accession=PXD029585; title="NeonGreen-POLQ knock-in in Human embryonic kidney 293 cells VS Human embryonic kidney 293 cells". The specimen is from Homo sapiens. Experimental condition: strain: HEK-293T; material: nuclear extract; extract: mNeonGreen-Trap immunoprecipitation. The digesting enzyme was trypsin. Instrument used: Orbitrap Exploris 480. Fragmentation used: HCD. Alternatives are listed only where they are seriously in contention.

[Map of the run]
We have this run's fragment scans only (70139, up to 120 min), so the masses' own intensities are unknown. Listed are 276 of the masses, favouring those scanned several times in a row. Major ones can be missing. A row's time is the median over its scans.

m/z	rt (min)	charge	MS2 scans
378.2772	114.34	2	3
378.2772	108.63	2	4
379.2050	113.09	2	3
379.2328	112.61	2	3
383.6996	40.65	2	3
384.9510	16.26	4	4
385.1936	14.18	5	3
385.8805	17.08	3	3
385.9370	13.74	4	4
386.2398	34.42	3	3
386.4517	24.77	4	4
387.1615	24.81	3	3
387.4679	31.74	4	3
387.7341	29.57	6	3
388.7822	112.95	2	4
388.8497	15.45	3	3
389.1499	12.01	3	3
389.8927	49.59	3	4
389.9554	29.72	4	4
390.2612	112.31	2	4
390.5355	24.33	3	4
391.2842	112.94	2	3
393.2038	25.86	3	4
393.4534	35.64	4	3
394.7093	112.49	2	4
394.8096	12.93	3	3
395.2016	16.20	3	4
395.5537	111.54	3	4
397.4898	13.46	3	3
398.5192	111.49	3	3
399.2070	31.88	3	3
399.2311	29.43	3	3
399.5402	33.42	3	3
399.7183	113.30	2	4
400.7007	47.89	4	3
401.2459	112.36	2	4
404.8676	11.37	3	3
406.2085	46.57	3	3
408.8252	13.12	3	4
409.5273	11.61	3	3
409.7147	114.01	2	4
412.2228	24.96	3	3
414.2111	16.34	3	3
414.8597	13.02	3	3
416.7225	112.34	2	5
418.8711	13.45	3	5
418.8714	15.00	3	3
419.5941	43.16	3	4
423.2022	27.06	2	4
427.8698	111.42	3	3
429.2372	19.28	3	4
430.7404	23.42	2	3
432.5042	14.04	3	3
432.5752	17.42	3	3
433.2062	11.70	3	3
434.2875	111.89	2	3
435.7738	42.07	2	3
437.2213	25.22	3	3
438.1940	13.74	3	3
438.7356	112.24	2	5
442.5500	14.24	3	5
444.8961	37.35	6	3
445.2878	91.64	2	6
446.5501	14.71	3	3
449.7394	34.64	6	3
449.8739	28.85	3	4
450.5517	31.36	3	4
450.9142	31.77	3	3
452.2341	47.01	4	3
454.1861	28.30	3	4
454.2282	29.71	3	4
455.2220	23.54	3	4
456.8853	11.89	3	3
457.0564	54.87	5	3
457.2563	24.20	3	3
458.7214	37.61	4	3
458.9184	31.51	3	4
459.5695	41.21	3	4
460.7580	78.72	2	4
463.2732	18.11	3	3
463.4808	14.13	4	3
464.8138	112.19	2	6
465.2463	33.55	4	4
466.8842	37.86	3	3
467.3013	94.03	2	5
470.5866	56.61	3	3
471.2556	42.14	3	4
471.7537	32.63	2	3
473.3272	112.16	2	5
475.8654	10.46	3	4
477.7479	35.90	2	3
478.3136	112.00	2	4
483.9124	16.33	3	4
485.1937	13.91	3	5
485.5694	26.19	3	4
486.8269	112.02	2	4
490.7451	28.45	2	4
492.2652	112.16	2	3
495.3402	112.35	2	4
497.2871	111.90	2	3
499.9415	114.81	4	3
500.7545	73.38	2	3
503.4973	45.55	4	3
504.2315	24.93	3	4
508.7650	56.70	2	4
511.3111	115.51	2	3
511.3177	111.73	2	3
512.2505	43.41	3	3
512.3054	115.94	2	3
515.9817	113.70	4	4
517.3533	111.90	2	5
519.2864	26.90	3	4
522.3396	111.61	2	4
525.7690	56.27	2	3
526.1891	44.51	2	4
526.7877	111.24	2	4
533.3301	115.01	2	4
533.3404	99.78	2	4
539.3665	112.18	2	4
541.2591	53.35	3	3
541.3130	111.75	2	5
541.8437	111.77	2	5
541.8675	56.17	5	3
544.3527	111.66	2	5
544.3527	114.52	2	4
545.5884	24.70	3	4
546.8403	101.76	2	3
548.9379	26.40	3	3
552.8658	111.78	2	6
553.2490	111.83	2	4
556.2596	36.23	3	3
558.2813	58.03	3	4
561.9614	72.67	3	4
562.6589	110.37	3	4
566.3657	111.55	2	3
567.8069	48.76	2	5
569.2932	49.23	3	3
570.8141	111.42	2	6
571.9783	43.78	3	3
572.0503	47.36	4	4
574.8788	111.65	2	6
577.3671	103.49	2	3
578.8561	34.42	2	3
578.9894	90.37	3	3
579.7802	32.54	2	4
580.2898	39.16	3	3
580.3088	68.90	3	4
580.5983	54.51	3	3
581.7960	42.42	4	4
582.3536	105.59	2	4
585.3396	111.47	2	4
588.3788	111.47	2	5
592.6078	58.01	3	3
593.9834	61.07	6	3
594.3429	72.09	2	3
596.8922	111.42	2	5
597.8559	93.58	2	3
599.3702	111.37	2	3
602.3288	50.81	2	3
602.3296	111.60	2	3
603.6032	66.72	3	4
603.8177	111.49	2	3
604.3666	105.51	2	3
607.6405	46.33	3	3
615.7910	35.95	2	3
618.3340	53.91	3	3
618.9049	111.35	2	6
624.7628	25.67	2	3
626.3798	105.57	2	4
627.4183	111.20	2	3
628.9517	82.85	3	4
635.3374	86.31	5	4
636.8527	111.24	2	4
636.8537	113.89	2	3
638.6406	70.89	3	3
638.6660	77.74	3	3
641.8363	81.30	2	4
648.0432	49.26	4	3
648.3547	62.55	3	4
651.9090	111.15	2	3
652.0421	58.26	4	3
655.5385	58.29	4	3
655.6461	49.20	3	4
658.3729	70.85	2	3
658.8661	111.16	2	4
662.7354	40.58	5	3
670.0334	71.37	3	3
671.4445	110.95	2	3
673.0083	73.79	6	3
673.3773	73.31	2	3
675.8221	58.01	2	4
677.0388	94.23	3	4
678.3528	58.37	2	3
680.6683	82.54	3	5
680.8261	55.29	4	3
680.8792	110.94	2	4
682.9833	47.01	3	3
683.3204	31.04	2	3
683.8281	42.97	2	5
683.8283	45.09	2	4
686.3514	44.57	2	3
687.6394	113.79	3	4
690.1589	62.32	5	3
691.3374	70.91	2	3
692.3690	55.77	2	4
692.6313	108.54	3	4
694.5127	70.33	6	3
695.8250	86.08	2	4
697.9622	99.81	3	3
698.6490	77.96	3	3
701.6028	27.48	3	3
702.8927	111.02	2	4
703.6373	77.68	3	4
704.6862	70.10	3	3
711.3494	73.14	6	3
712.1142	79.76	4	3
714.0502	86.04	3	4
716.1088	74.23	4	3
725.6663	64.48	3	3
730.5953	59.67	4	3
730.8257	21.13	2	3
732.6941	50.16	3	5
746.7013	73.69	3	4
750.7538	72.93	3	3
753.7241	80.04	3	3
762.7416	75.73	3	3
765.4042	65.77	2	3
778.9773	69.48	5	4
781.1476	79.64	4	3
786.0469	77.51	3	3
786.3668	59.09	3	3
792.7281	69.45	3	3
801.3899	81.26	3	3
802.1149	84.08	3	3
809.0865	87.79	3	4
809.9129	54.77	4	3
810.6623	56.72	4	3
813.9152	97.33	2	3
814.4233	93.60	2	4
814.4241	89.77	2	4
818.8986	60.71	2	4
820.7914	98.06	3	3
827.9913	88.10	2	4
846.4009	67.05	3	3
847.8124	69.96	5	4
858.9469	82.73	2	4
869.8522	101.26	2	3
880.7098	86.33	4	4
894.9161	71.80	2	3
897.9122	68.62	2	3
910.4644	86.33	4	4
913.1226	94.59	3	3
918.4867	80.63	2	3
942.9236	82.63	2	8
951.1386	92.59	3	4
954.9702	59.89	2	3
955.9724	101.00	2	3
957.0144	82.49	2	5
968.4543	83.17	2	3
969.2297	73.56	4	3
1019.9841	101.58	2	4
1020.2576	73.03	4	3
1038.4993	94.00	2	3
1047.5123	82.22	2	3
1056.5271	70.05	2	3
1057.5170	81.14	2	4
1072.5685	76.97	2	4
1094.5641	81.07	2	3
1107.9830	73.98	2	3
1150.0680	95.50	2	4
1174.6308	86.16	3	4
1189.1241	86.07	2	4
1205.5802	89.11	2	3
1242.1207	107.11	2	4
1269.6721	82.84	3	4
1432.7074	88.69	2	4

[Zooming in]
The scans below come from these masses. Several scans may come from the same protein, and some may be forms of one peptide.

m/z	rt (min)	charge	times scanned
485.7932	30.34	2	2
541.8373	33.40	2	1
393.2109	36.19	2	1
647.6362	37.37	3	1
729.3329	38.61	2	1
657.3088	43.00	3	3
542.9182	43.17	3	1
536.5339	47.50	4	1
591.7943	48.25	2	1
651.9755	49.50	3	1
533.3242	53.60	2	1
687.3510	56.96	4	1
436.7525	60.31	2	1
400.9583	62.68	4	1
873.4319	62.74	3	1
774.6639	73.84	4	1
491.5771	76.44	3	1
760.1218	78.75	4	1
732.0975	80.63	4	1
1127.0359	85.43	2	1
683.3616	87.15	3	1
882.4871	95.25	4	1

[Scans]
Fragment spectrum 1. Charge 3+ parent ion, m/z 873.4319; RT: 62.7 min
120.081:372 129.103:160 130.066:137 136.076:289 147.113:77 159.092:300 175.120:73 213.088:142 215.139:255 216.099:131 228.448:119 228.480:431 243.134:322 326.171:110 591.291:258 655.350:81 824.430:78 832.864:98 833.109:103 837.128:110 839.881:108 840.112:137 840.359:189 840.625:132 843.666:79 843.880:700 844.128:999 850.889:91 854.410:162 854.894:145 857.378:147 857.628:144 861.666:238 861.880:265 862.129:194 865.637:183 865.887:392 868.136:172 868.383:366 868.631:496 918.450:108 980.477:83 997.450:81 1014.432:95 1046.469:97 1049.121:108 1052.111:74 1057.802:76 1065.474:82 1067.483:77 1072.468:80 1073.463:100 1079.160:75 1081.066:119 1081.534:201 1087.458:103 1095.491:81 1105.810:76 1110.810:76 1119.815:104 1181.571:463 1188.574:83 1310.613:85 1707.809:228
Matched peaks:
147.113  y1
824.430  y7
1181.571  y10
591.291  y10++
1310.613  y11
1707.809  y15
854.410  y15++
918.450  y16++
1188.574  y21++
243.134  b2
129.103  y1-H2O
1067.483  y9-NH3
326.171  b3-H2O
215.139  a2
120.081  Imm-F
Possible peptides:
#1 LETNPDIKPSNVEPMEKEFGLCK | good, 90%
From: Guanine nucleotide-binding protein-like 3 (GNL3, Q9BVP2)

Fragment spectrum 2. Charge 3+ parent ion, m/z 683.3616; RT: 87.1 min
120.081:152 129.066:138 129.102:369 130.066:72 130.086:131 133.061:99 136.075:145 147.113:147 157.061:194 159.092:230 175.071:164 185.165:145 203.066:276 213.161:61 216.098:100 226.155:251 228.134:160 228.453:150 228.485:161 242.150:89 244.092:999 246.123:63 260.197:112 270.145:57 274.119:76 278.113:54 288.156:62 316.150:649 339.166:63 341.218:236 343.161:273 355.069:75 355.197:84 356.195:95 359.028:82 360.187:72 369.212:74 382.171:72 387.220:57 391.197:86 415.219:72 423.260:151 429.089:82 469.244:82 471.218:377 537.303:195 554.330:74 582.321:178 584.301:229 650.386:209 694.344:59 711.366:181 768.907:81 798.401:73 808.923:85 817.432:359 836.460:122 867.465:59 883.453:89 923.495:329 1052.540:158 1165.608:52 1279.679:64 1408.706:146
Matched peaks:
147.113  y1
260.197  y2
423.260  y3
537.303  y4
650.386  y5
836.460  y6
923.495  y7
1052.540  y8
1408.706  y11
768.907  y12++
817.432  y13++
203.066  b2
316.150  b3
415.219  b4
883.453  b8
129.102  y1-H2O
130.086  y1-NH3
808.923  y13-NH3++
175.071  a2
288.156  a3
387.220  a4
355.197  internal-PKE
391.197  internal-LNY
582.321  internal-PKENL
711.366  internal-PKENLE
136.075  Imm-Y
159.092  Imm-W
Possible peptides:
#1 SDLVPKENLESWLNYLK | firm, 99%
From: Guanine nucleotide-binding protein-like 3 (GNL3, Q9BVP2)

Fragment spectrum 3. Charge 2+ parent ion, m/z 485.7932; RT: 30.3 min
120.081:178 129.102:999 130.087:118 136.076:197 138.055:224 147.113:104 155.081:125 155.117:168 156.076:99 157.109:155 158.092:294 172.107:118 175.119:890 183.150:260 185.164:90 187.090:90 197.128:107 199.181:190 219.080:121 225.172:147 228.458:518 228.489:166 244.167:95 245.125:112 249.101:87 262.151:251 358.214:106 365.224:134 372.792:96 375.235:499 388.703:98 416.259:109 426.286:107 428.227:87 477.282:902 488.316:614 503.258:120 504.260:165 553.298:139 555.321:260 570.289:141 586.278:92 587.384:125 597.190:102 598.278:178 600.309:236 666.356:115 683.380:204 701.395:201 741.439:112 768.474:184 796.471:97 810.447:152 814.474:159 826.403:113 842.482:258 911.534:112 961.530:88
Matched peaks:
175.119  y1
416.259  y3
701.395  y6
814.474  y7
426.286  b4
555.321  b5
683.380  b6
796.471  b7
157.109  y1-H2O
158.092  y1-NH3
666.356  b6-NH3
768.474  a7
477.282  p-NH3++
Possible peptides:
#1 RLGVEQLR | firm, 99%
From: Phosphatidylglycerophosphatase and protein-tyrosine phosphatase 1 (PTPMT1, Q8WUK0)

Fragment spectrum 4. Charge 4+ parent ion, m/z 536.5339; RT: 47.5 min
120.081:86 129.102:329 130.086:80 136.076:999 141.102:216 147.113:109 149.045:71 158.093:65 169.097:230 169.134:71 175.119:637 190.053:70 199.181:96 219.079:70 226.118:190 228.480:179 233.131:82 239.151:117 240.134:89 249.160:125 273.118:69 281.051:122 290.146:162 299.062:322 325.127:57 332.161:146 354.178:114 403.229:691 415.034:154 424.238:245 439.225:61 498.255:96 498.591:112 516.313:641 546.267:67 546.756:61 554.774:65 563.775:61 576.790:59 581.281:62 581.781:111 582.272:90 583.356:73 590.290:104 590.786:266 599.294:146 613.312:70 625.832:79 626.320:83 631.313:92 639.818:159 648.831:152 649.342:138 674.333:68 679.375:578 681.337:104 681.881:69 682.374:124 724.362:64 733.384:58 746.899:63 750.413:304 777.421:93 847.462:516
Matched peaks:
175.119  y1
290.146  y2
403.229  y3
516.313  y4
679.375  y5
750.413  y6
847.462  y7
424.238  y7++
563.775  b10++
599.294  b11++
648.831  b12++
158.093  y1-NH3
273.118  y2-NH3
733.384  y6-NH3
239.151  b2-H2O
240.134  b2-NH3
120.081  b2-H2O++
354.178  b3-NH3
554.774  b10-H2O++
590.290  b11-H2O++
590.786  b11-NH3++
639.818  b12-H2O++
724.362  b14-NH3++
141.102  internal-PA-CO
169.097  internal-PA
226.118  internal-PQ
332.161  internal-PAY
136.076  Imm-Y
Possible peptides:
#1 QKNDEKTPQGAVPAYLLDR | firm, 99%
From: Ribosome biogenesis protein NSA2 homolog (NSA2, O95478)

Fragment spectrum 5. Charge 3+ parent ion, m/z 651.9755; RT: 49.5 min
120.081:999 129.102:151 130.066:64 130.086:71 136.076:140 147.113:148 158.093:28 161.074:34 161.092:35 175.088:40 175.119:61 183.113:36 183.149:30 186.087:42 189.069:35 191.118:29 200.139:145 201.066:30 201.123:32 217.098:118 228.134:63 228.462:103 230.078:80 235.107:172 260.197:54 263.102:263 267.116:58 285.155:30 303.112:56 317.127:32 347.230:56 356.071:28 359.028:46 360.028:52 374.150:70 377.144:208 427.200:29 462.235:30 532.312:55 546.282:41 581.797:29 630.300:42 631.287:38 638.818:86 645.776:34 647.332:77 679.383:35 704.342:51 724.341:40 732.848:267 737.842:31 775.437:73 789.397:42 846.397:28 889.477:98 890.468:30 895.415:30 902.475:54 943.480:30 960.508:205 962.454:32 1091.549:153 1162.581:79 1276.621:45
Matched peaks:
147.113  y1
260.197  y2
347.230  y3
532.312  y5
647.332  y6
775.437  y7
889.477  y8
960.508  y9
1091.549  y10
546.282  y10++
1162.581  y11
581.797  y11++
1276.621  y12
638.818  y12++
704.342  y13++
732.848  y14++
789.397  y15++
263.102  b2
377.144  b3
129.102  y1-H2O
130.086  y1-NH3
201.123  y4-NH3++
630.300  y6-NH3
943.480  y9-NH3
724.341  y14-NH3++
645.776  b12-NH3++
895.415  b17-H2O++
235.107  a2
158.093  internal-NA-CO
161.074  internal-GM-CO
186.087  internal-NA
189.069  internal-GM
200.139  internal-NI-CO
228.134  internal-NI
230.078  internal-DN
285.155  internal-NIG
303.112  internal-GMN
317.127  internal-MNA
374.150  internal-GMNA
120.081  Imm-F
Possible peptides:
#1 FDNIGMNAMANKDNASLK | firm, 99%
From: CCAAT/enhancer-binding protein zeta (CEBPZ, Q03701)

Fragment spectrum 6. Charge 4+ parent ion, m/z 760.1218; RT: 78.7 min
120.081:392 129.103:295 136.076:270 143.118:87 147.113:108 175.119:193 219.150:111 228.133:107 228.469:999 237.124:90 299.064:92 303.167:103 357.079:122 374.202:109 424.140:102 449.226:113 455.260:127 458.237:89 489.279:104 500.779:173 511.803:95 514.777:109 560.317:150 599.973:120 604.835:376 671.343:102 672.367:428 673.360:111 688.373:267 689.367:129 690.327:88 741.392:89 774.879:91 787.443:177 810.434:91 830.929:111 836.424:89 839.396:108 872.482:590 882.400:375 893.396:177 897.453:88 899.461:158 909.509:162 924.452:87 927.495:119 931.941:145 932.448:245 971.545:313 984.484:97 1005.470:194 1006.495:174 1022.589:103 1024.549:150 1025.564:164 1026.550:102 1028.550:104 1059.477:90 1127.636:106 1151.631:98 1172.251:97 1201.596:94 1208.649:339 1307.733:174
Matched peaks:
147.113  y1
893.396  y8
1006.495  y9
882.400  y16++
931.941  y17++
1005.470  y18++
741.392  b6
458.237  b8++
1028.550  b9
514.777  b9++
129.103  y1-H2O
810.434  b7-H2O
897.453  b8-H2O
449.226  b8-H2O++
672.367  b12-H2O++
120.081  Imm-F
932.448  y17++ isotope
Possible peptides:
#1 KRNLNDSSLFVSAEEFGHLLDENMGSK | good, 90%
From: CCAAT/enhancer-binding protein zeta (CEBPZ, Q03701)

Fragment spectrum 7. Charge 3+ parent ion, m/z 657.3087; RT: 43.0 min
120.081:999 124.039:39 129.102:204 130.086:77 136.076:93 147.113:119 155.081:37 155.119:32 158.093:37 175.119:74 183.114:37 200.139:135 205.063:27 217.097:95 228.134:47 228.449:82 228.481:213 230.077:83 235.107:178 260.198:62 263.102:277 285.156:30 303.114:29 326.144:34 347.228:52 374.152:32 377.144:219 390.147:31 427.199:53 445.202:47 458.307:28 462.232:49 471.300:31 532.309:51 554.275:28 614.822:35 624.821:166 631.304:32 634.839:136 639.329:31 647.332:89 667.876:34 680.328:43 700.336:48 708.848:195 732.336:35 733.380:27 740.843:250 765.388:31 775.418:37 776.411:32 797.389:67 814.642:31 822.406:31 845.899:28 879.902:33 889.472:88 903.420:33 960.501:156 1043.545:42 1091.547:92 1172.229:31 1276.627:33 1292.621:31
Relative to scan 5, the neutral mass is about 16.00 Da heavier. The peaks in common include that scan's y2, y3, y5, y6, y8, y9, y10 and y12. Shifted by that mass, divided by the ion's charge: scan 5's y14++ to 740.843, y15++ to 797.389.
Matched peaks:
147.113  y1
260.198  y2
347.228  y3
532.309  y5
647.332  y6
775.418  y7
889.472  y8
960.501  y9
1091.547  y10
1276.627  y12
740.843  y14++
797.389  y15++
263.102  b2
377.144  b3
129.102  y1-H2O
130.086  y1-NH3
708.848  y14-CH4SO++
732.336  y14-NH3++
765.388  y15-CH4SO++
845.899  y16-NH3++
903.420  y17-NH3++
235.107  a2
200.139  internal-NI-CO
205.063  internal-GM(+15.99)
228.134  internal-NI
230.077  internal-DN
285.156  internal-NIG
120.081  Imm-F
Possible peptides:
#1 FDNIGM(+15.99)NAMANKDNASLK | good, 85%
#2 FDNIGMNAM(+15.99)ANKDNASLK | speculative, 15%
The site of the modification is ambiguous.
From: CCAAT/enhancer-binding protein zeta (CEBPZ, Q03701)

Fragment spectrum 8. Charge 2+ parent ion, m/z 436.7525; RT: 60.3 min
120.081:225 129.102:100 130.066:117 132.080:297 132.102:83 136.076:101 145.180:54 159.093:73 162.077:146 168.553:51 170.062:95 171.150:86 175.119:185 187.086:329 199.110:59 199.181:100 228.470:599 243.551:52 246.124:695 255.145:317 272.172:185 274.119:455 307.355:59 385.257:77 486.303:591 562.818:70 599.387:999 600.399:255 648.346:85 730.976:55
Matched peaks:
175.119  y1
272.172  y2
385.257  y3
486.303  y4
599.387  y5
274.119  b2
255.145  y2-NH3
246.124  a2
159.093  Imm-W
Possible peptides:
#1 SWITIPR | firm, 99%
From: Centromere protein C (CENPC, Q03188)

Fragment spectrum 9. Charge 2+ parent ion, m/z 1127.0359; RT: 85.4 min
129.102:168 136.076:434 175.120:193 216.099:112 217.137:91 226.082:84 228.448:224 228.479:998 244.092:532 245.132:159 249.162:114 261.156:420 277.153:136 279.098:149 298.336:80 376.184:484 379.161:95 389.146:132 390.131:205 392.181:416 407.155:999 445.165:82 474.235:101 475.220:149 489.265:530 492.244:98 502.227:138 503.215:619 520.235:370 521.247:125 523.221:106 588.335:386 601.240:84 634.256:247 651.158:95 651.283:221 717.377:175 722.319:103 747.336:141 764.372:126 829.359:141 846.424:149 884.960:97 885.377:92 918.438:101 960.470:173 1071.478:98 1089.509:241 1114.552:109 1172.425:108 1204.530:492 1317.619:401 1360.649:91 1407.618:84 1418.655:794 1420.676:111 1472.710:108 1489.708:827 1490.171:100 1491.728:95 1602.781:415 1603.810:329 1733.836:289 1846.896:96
Matched peaks:
261.156  y3
376.184  y4
489.265  y5
588.335  y6
717.377  y7
846.424  y8
960.470  y9
1089.509  y10
1204.530  y11
1317.619  y12
1418.655  y13
1489.708  y14
1602.781  y15
1733.836  y16
1846.896  y17
244.092  b2
407.155  b3
520.235  b4
651.283  b5
764.372  b6
1407.618  b12
129.102  y1-H2O
1071.478  y10-H2O
226.082  b2-H2O
389.146  b3-H2O
390.131  b3-NH3
502.227  b4-H2O
503.215  b4-NH3
634.256  b5-NH3
747.336  b6-NH3
918.438  b8-H2O
216.099  a2
379.161  a3
492.244  a4
217.137  internal-LM-CO
245.132  internal-LM
249.162  internal-YL-CO
277.153  internal-YL
279.098  internal-DY
392.181  internal-DYL
523.221  internal-DYLM
136.076  Imm-Y
Possible peptides:
#1 QDYLMLATLDENEEVIDGGK | firm, 99%
From: CCAAT/enhancer-binding protein zeta (CEBPZ, Q03701)

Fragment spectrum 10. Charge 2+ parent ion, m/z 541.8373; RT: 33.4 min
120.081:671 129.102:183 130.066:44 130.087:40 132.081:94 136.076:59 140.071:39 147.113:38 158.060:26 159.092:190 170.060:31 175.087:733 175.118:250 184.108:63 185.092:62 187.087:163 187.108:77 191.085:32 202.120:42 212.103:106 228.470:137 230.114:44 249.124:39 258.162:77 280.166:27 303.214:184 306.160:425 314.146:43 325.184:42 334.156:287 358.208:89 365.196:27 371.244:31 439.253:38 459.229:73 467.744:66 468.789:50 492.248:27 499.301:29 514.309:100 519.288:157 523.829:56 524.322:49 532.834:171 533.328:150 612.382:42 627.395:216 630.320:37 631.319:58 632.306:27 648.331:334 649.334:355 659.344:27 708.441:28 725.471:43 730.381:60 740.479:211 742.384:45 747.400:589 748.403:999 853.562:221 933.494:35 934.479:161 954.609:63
Matched peaks:
147.113  y1
358.208  y4
514.309  y5
627.395  y6
740.479  y7
853.562  y8
954.609  y9
230.114  b2
725.471  b6
468.789  b9++
129.102  y1-H2O
130.087  y1-NH3
187.108  y2-NH3
212.103  b2-H2O
325.184  b3-H2O
439.253  b4-NH3
708.441  b6-NH3
202.120  a2
532.834  p-H2O++
533.328  p-NH3++
Possible peptides:
#1 QTLLLRPGGK | firm, 99%
From: CCAAT/enhancer-binding protein zeta (CEBPZ, Q03701)

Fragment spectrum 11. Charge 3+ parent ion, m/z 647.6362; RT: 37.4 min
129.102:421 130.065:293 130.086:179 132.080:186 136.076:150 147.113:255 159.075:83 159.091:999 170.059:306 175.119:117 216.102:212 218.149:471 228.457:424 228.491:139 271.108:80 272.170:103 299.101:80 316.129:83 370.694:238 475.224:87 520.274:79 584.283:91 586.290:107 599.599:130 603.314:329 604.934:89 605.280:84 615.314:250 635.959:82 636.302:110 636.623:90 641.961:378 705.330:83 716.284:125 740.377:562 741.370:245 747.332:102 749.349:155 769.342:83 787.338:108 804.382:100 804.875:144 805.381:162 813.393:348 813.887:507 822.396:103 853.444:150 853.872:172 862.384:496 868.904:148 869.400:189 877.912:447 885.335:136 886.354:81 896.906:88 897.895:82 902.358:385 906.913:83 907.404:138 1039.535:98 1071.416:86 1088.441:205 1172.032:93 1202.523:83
Matched peaks:
147.113  y1
218.149  y2
603.314  y5
740.377  y6
370.694  y6++
1039.535  y8
520.274  y8++
813.393  y13++
877.912  y14++
316.129  b2
787.338  b6
902.358  b7
1088.441  b8
804.875  b12++
862.384  b13++
897.895  b14++
129.102  y1-H2O
130.086  y1-NH3
586.290  y5-NH3
804.382  y13-H2O++
868.904  y14-H2O++
869.400  y14-NH3++
885.335  b7-NH3
1071.416  b8-NH3
853.872  b13-NH3++
641.961  p-NH3+++
159.091  Imm-W
805.381  b12++ isotope
Possible peptides:
#1 WEAERDDWLHNRDAK | firm, 99%
From: CCAAT/enhancer-binding protein zeta (CEBPZ, Q03701)

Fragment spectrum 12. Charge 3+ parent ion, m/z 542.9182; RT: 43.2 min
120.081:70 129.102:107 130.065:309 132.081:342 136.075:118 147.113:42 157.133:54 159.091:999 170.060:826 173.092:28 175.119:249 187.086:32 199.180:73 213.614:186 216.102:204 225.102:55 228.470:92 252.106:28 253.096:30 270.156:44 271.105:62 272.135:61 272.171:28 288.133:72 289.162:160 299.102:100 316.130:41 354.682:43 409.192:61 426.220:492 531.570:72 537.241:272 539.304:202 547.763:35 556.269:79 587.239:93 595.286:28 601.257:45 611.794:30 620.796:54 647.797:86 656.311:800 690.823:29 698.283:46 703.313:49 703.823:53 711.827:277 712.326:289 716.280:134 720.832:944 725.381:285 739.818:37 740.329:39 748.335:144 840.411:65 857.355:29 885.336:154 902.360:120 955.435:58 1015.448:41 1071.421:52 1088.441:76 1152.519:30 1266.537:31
Relative to scan 11, this peptide measures about 314.15 Da lighter. The peaks in common include that scan's b2, b7 and b8. Shifted by that mass, divided by the ion's charge: scan 11's y5 to 289.162 (y2 here), y6 to 426.220 (y3 here), y6++ to 213.614 (y3++ here), y8 to 725.381 (y5 here), y13++ to 656.311 (y10++ here).
Matched peaks:
175.119  y1
289.162  y2
426.220  y3
213.614  y3++
539.304  y4
270.156  y4++
725.381  y5
840.411  y6
955.435  y7
556.269  y8++
620.796  y9++
656.311  y10++
720.832  y11++
316.130  b2
902.360  b7
1088.441  b8
272.135  y2-NH3
409.192  y3-NH3
354.682  y5-NH3++
547.763  y8-NH3++
611.794  y9-H2O++
647.797  y10-NH3++
711.827  y11-H2O++
712.326  y11-NH3++
885.336  b7-NH3
1071.421  b8-NH3
288.133  a2
537.241  p-NH3+++
252.106  internal-HN
159.091  Imm-W
Possible peptides:
#1 WEAERDDWLHNR | firm, 99%
From: CCAAT/enhancer-binding protein zeta (CEBPZ, Q03701)

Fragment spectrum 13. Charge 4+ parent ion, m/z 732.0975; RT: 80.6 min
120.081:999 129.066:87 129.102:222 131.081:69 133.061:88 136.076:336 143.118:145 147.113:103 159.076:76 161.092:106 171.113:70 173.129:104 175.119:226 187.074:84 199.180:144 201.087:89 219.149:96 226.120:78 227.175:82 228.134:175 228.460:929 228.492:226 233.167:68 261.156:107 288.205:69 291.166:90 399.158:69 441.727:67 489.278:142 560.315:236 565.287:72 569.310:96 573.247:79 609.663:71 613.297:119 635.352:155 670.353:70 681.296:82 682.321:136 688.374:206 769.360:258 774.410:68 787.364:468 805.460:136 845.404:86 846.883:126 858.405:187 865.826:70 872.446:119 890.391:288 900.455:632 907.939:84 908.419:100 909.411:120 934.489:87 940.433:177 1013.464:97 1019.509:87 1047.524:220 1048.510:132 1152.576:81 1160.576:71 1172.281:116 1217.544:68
Matched peaks:
147.113  y1
291.166  y3
681.296  y6
909.411  y8
682.321  y12++
846.883  y15++
890.391  y16++
1013.464  y18++
613.297  b5
787.364  b7
900.455  b8
1047.524  b9
129.102  y1-H2O
845.404  y8-CH4SO
769.360  b7-H2O
441.727  b8-H2O++
565.287  b10-NH3++
120.081  Imm-F
Possible peptides:
#1 RNLNDSSLFVSAEEFGHLLDENM(+15.99)GSK | good, 90%
From: CCAAT/enhancer-binding protein zeta (CEBPZ, Q03701)

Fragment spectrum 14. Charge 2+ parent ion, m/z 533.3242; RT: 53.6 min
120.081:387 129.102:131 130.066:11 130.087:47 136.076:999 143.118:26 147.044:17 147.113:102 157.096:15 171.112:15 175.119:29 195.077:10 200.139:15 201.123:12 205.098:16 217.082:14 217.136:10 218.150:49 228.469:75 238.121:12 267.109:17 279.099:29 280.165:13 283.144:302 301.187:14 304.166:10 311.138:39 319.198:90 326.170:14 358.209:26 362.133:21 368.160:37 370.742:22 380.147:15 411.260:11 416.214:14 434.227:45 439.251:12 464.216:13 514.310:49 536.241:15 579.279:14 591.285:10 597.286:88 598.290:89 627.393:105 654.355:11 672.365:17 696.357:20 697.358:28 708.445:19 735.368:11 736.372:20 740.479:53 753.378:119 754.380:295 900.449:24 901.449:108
Relative to scan 10, the neutral mass is about 17.03 Da lighter. Recurring here: that scan's y1, y4, y5, y6 and y7. Shifted by that mass: scan 10's b6 to 708.445.
Matched peaks:
147.113  y1
358.209  y4
514.310  y5
627.393  y6
740.479  y7
370.742  y7++
326.170  b3
439.251  b4
708.445  b6
129.102  y1-H2O
130.087  y1-NH3
195.077  b2-H2O
411.260  a4
Possible peptides:
#1 (-17.03)-QTLLLRPGGK | good, 90%
From: CCAAT/enhancer-binding protein zeta (CEBPZ, Q03701)

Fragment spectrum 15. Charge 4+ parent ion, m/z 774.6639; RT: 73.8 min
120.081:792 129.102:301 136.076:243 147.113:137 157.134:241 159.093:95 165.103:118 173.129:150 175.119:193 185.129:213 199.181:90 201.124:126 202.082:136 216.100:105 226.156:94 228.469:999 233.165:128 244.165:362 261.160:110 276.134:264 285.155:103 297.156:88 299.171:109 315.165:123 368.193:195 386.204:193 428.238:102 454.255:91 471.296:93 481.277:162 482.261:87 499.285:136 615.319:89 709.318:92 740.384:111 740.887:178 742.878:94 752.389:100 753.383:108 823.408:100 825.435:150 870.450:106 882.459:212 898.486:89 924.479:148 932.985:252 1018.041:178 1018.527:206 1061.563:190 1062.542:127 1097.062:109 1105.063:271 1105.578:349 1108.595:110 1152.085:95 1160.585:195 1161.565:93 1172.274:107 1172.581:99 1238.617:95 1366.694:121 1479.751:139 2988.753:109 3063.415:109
Matched peaks:
147.113  y1
244.165  y2
752.389  y6
1108.595  y9
1366.694  y11
1479.751  y12
740.384  y12++
825.435  y14++
882.459  y15++
932.985  y16++
1018.041  y18++
1105.063  y20++
185.129  b2
299.171  b3
386.204  b4
499.285  b5
1061.563  b10
129.102  y1-H2O
226.156  y2-H2O
924.479  y16-NH3++
1160.585  y21-NH3++
368.193  b4-H2O
481.277  b5-H2O
482.261  b5-NH3
157.134  a2
173.129  internal-SI-CO
201.124  internal-SI
202.082  internal-NS
233.165  internal-LF-CO
261.160  internal-LF
276.134  internal-FQ
285.155  internal-NGI
297.156  internal-NSI-H2O
315.165  internal-NSI
120.081  Imm-F
740.887  y12++ isotope
Possible peptides:
#1 LANSILFQSSGLTNGIIEEKDIHEELPK | firm, 99%
From: Guanine nucleotide-binding protein-like 3 (GNL3, Q9BVP2)

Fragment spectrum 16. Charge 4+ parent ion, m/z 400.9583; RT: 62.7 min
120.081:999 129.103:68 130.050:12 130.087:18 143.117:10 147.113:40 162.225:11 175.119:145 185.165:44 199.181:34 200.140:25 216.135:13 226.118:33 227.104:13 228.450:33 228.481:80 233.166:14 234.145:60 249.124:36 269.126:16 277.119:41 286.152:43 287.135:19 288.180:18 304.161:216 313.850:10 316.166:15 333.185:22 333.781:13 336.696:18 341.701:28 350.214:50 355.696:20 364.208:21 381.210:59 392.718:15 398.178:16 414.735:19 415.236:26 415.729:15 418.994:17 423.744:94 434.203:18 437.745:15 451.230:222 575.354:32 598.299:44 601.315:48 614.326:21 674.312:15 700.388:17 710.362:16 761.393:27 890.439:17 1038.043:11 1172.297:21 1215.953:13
Matched peaks:
175.119  y1
304.161  y2
451.230  y3
226.118  y3++
598.299  y4
614.326  b5
364.208  b6++
437.745  b7++
286.152  y2-H2O
287.135  y2-NH3
434.203  y3-NH3
227.104  b2-NH3
355.696  b6-NH3++
216.135  a2
249.124  internal-FE-CO
277.119  internal-FE
120.081  Imm-F
Possible peptides:
#1 KDKQNIFEFFER | firm, 99%
From: CCAAT/enhancer-binding protein zeta (CEBPZ, Q03701)

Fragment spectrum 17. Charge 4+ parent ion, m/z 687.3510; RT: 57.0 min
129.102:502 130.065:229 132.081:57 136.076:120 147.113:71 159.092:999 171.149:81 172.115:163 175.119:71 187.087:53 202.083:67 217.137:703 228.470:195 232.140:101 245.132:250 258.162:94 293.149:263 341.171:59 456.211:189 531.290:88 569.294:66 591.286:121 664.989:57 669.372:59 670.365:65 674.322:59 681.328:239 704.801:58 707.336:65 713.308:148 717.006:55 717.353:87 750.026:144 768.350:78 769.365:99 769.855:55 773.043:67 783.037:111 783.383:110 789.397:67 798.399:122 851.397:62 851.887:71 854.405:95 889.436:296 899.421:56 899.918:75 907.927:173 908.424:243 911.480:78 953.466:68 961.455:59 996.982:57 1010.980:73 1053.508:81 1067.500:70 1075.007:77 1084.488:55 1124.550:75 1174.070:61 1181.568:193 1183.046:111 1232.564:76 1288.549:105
Relative to scan 1, this peptide measures about 128.10 Da heavier. Shared peaks include that scan's y1, y10, y10++ and y15++.
Matched peaks:
147.113  y1
953.466  y8
1181.568  y10
591.286  y10++
854.405  y15++
798.399  b7
911.480  b8
129.102  y1-H2O
569.294  b5-NH3
Possible peptides:
#1 KLETNPDIKPSNVEPMEKEFGLCK | good, 90%
From: Guanine nucleotide-binding protein-like 3 (GNL3, Q9BVP2)

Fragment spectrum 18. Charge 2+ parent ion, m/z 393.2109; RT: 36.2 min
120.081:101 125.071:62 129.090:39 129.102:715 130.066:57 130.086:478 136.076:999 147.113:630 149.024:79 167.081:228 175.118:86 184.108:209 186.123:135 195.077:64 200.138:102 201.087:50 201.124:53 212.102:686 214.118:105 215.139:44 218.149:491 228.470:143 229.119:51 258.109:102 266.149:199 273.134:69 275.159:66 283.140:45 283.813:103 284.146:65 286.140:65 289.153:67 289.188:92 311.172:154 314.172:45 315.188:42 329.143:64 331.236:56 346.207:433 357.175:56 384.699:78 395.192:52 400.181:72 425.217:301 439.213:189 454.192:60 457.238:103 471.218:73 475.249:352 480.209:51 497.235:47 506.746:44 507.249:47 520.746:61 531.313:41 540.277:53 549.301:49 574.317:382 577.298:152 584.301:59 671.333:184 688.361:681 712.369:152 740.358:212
Matched peaks:
147.113  y1
218.149  y2
289.188  y3
346.207  y4
475.249  y5
574.317  y6
688.361  y7
212.102  b2
311.172  b3
497.235  b5
129.102  y1-H2O
130.086  y1-NH3
200.138  y2-H2O
201.124  y2-NH3
457.238  y5-H2O
671.333  y7-NH3
195.077  b2-NH3
480.209  b5-NH3
184.108  a2
384.699  p-NH3++
186.123  internal-NV-CO
214.118  internal-NV
229.119  internal-VE
258.109  internal-EGA
286.140  internal-VEG
329.143  internal-EGAA
357.175  internal-VEGA
400.181  internal-NVEG
Possible peptides:
#1 PNVEGAAK | firm, 99%
From: Guanine nucleotide-binding protein-like 3 (GNL3, Q9BVP2)

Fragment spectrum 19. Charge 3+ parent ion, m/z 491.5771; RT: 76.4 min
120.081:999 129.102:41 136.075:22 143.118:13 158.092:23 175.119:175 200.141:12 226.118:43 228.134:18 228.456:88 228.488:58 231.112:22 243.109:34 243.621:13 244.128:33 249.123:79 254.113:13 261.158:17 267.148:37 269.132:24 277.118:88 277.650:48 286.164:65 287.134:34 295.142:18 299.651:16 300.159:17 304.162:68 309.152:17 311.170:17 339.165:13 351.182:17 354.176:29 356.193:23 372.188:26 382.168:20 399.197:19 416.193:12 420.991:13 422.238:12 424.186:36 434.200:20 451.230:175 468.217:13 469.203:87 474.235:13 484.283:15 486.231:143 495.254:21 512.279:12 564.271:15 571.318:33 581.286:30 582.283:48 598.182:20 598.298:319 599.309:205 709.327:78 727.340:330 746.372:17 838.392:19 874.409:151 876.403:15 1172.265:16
Relative to scan 16, this peptide measures about 128.09 Da lighter. Shared peaks include scan 16's y1, y2, y3, y3++ and y4. Moved by the same mass, divided by the ion's charge: that scan's b5 to 486.231 (b4 here), b6++ to 300.159 (b5++ here).
Matched peaks:
175.119  y1
304.162  y2
451.230  y3
226.118  y3++
598.298  y4
299.651  y4++
727.340  y5
874.409  y6
244.128  b2
372.188  b3
486.231  b4
243.621  b4++
599.309  b5
300.159  b5++
158.092  y1-NH3
287.134  y2-NH3
434.200  y3-NH3
709.327  y5-H2O
354.176  b3-H2O
468.217  b4-H2O
469.203  b4-NH3
582.283  b5-NH3
571.318  a5
200.141  internal-NI-CO
228.134  internal-NI
243.109  internal-QN
249.123  internal-FE-CO
261.158  internal-IF
267.148  internal-FF-CO
277.118  internal-FE
295.142  internal-FF
356.193  internal-QNI
424.186  internal-FEF
120.081  Imm-F
Possible peptides:
#1 DKQNIFEFFER | firm, 99%
From: CCAAT/enhancer-binding protein zeta (CEBPZ, Q03701)

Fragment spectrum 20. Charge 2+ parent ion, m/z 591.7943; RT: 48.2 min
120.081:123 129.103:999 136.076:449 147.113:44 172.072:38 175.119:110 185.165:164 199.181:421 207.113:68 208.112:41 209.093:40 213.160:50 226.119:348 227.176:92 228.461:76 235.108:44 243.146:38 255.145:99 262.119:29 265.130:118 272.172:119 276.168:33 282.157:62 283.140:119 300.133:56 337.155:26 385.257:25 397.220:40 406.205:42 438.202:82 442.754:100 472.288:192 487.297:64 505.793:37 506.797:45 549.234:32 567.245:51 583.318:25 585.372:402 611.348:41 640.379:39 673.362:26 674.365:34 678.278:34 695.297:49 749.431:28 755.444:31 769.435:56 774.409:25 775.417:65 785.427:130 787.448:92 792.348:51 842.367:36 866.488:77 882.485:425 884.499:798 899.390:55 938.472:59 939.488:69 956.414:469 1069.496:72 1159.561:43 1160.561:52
Matched peaks:
147.113  y1
337.155  y3
438.202  y4
567.245  y5
695.297  y6
842.367  y7
899.390  y8
956.414  y9
1069.496  y10
227.176  b2
129.103  y1-H2O
549.234  y5-H2O
678.278  y6-NH3
199.181  a2
262.119  internal-GGF
120.081  Imm-F
Possible peptides:
#1 LLGGFQETCSK | firm, 99%
From: Guanine nucleotide-binding protein-like 3 (GNL3, Q9BVP2)

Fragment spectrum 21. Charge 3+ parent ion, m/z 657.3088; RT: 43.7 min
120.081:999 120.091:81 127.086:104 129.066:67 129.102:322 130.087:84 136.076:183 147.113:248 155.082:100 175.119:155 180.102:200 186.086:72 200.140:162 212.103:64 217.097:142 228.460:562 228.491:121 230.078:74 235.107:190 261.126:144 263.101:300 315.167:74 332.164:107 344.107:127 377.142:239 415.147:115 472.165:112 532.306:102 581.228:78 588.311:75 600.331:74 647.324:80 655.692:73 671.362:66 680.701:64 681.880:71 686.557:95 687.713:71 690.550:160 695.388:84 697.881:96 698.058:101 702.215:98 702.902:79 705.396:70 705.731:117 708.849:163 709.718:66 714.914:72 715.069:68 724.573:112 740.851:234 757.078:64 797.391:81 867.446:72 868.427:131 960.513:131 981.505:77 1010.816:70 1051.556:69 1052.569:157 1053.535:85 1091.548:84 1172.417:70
Same precursor as scan 7. The peaks in common include that scan's b3, y1, y5, y6, y9, y10, y14++ and y15++.
Matched peaks:
147.113  y1
532.306  y5
647.324  y6
960.513  y9
1091.548  y10
740.851  y14++
797.391  y15++
263.101  b2
377.142  b3
129.102  y1-H2O
130.087  y1-NH3
315.167  y6-H2O++
708.849  y14-CH4SO++
235.107  a2
120.081  Imm-F
Possible peptides:
#1 FDNIGM(+15.99)NAMANKDNASLK | good, 85%
#2 FDNIGMNAM(+15.99)ANKDNASLK | speculative, 5%
The site of the modification is ambiguous.
From: CCAAT/enhancer-binding protein zeta (CEBPZ, Q03701)

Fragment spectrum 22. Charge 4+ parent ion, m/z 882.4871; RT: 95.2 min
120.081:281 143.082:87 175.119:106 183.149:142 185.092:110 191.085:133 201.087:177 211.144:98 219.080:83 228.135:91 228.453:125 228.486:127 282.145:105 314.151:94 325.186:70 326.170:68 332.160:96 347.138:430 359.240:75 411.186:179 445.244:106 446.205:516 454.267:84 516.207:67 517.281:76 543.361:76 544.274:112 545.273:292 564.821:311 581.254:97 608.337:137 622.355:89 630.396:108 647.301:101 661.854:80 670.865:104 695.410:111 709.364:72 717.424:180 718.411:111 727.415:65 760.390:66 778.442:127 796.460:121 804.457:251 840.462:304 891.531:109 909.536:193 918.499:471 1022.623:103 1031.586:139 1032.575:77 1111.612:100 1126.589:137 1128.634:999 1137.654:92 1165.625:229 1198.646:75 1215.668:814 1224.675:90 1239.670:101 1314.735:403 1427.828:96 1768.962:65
Matched peaks:
175.119  y1
359.240  y3
543.361  y5
630.396  y6
717.424  y7
804.457  y8
918.499  y9
1031.586  y10
1128.634  y11
564.821  y11++
1215.668  y12
608.337  y12++
1314.735  y13
1427.828  y14
219.080  b2
347.138  b3
446.205  b4
545.273  b5
1126.589  b10
1239.670  b11
670.865  b12++
1768.962  b16
1111.612  y11-NH3
1198.646  y12-NH3
661.854  b12-H2O++
191.085  a2
517.281  a5
183.149  internal-PL-CO
185.092  internal-SP
211.144  internal-PL
228.135  internal-QV
314.151  internal-PSF-H2O
325.186  internal-PLN
326.170  internal-PLD
332.160  internal-PSF
445.244  internal-PSFI
454.267  internal-PLDK
695.410  internal-PLDKQI
120.081  Imm-F
Possible peptides:
#1 SMQVVPLDKQITIIDSPSFIVSPLNSSSALALR | firm, 99%
From: Guanine nucleotide-binding protein-like 3 (GNL3, Q9BVP2)

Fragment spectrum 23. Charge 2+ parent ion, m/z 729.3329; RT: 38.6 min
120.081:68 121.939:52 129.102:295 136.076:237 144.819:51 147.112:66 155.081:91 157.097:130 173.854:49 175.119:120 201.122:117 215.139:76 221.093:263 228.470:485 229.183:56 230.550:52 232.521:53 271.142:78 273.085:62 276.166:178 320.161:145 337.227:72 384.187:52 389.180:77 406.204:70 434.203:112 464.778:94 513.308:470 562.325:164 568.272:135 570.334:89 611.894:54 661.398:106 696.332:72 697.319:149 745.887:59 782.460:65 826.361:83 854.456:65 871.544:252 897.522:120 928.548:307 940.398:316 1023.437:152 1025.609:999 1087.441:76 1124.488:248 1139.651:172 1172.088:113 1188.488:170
Matched peaks:
175.119  y1
276.166  y2
568.272  y4
697.319  y5
826.361  y6
940.398  y7
1087.441  y8
1188.488  y9
157.097  b2
1023.437  y8-CH4SO
1124.488  y9-CH4SO
129.102  a2
136.076  Imm-Y
Possible peptides:
#1 GVITM(+15.99)NEEYETR | firm, 99%
From: Phosphatidylglycerophosphatase and protein-tyrosine phosphatase 1 (PTPMT1, Q8WUK0)
Likely also present: YGVNPGPIVGTTRK [z=2] - y1 147.112, b2 221.093, b3 320.161, b4 434.203, y6 661.398, y8 871.544, y10 1025.609, y11 1139.651

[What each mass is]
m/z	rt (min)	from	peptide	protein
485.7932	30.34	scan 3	RLGVEQLR	PTPMT1
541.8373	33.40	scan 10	QTLLLRPGGK	CEBPZ
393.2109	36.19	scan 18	PNVEGAAK	GNL3
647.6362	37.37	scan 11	WEAERDDWLHNRDAK	CEBPZ
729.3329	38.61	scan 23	GVITM(+15.99)NEEYETR	PTPMT1
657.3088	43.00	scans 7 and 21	FDNIGM(+15.99)NAMANKDNASLK (site uncertain)	CEBPZ
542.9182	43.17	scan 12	WEAERDDWLHNR	CEBPZ
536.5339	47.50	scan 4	QKNDEKTPQGAVPAYLLDR	NSA2
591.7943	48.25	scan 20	LLGGFQETCSK	GNL3
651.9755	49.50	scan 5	FDNIGMNAMANKDNASLK	CEBPZ
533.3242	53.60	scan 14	(-17.03)-QTLLLRPGGK	CEBPZ
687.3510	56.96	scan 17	KLETNPDIKPSNVEPMEKEFGLCK	GNL3
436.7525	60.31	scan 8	SWITIPR	CENPC
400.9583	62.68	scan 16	KDKQNIFEFFER	CEBPZ
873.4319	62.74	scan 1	LETNPDIKPSNVEPMEKEFGLCK	GNL3
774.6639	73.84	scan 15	LANSILFQSSGLTNGIIEEKDIHEELPK	GNL3
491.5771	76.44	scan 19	DKQNIFEFFER	CEBPZ
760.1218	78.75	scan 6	KRNLNDSSLFVSAEEFGHLLDENMGSK	CEBPZ
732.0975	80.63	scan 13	RNLNDSSLFVSAEEFGHLLDENM(+15.99)GSK	CEBPZ
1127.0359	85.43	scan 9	QDYLMLATLDENEEVIDGGK	CEBPZ
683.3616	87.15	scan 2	SDLVPKENLESWLNYLK	GNL3
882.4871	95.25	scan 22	SMQVVPLDKQITIIDSPSFIVSPLNSSSALALR	GNL3

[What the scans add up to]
- Scans 1, 2, 15, 17, 18, 20 and 22: 7 peptides of Guanine nucleotide-binding protein-like 3 (GNL3, Q9BVP2). These scans cover residues 91-114, 180-196, 243-253, 291-323, 381-388 and 448-475 of its 549 residues.
- Scans 3 and 23: 2 peptides of Phosphatidylglycerophosphatase and protein-tyrosine phosphatase 1 (PTPMT1, Q8WUK0). These scans cover residues 67-78 and 89-96 of its 201 residues.
- Scans 5, 6, 7, 9, 10, 11, 12, 13, 14, 16, 19 and 21: 9 peptides of CCAAT/enhancer-binding protein zeta (CEBPZ, Q03701). These scans cover residues 53-72, 161-182, 967-1011 and 1015-1029 of its 1054 residues.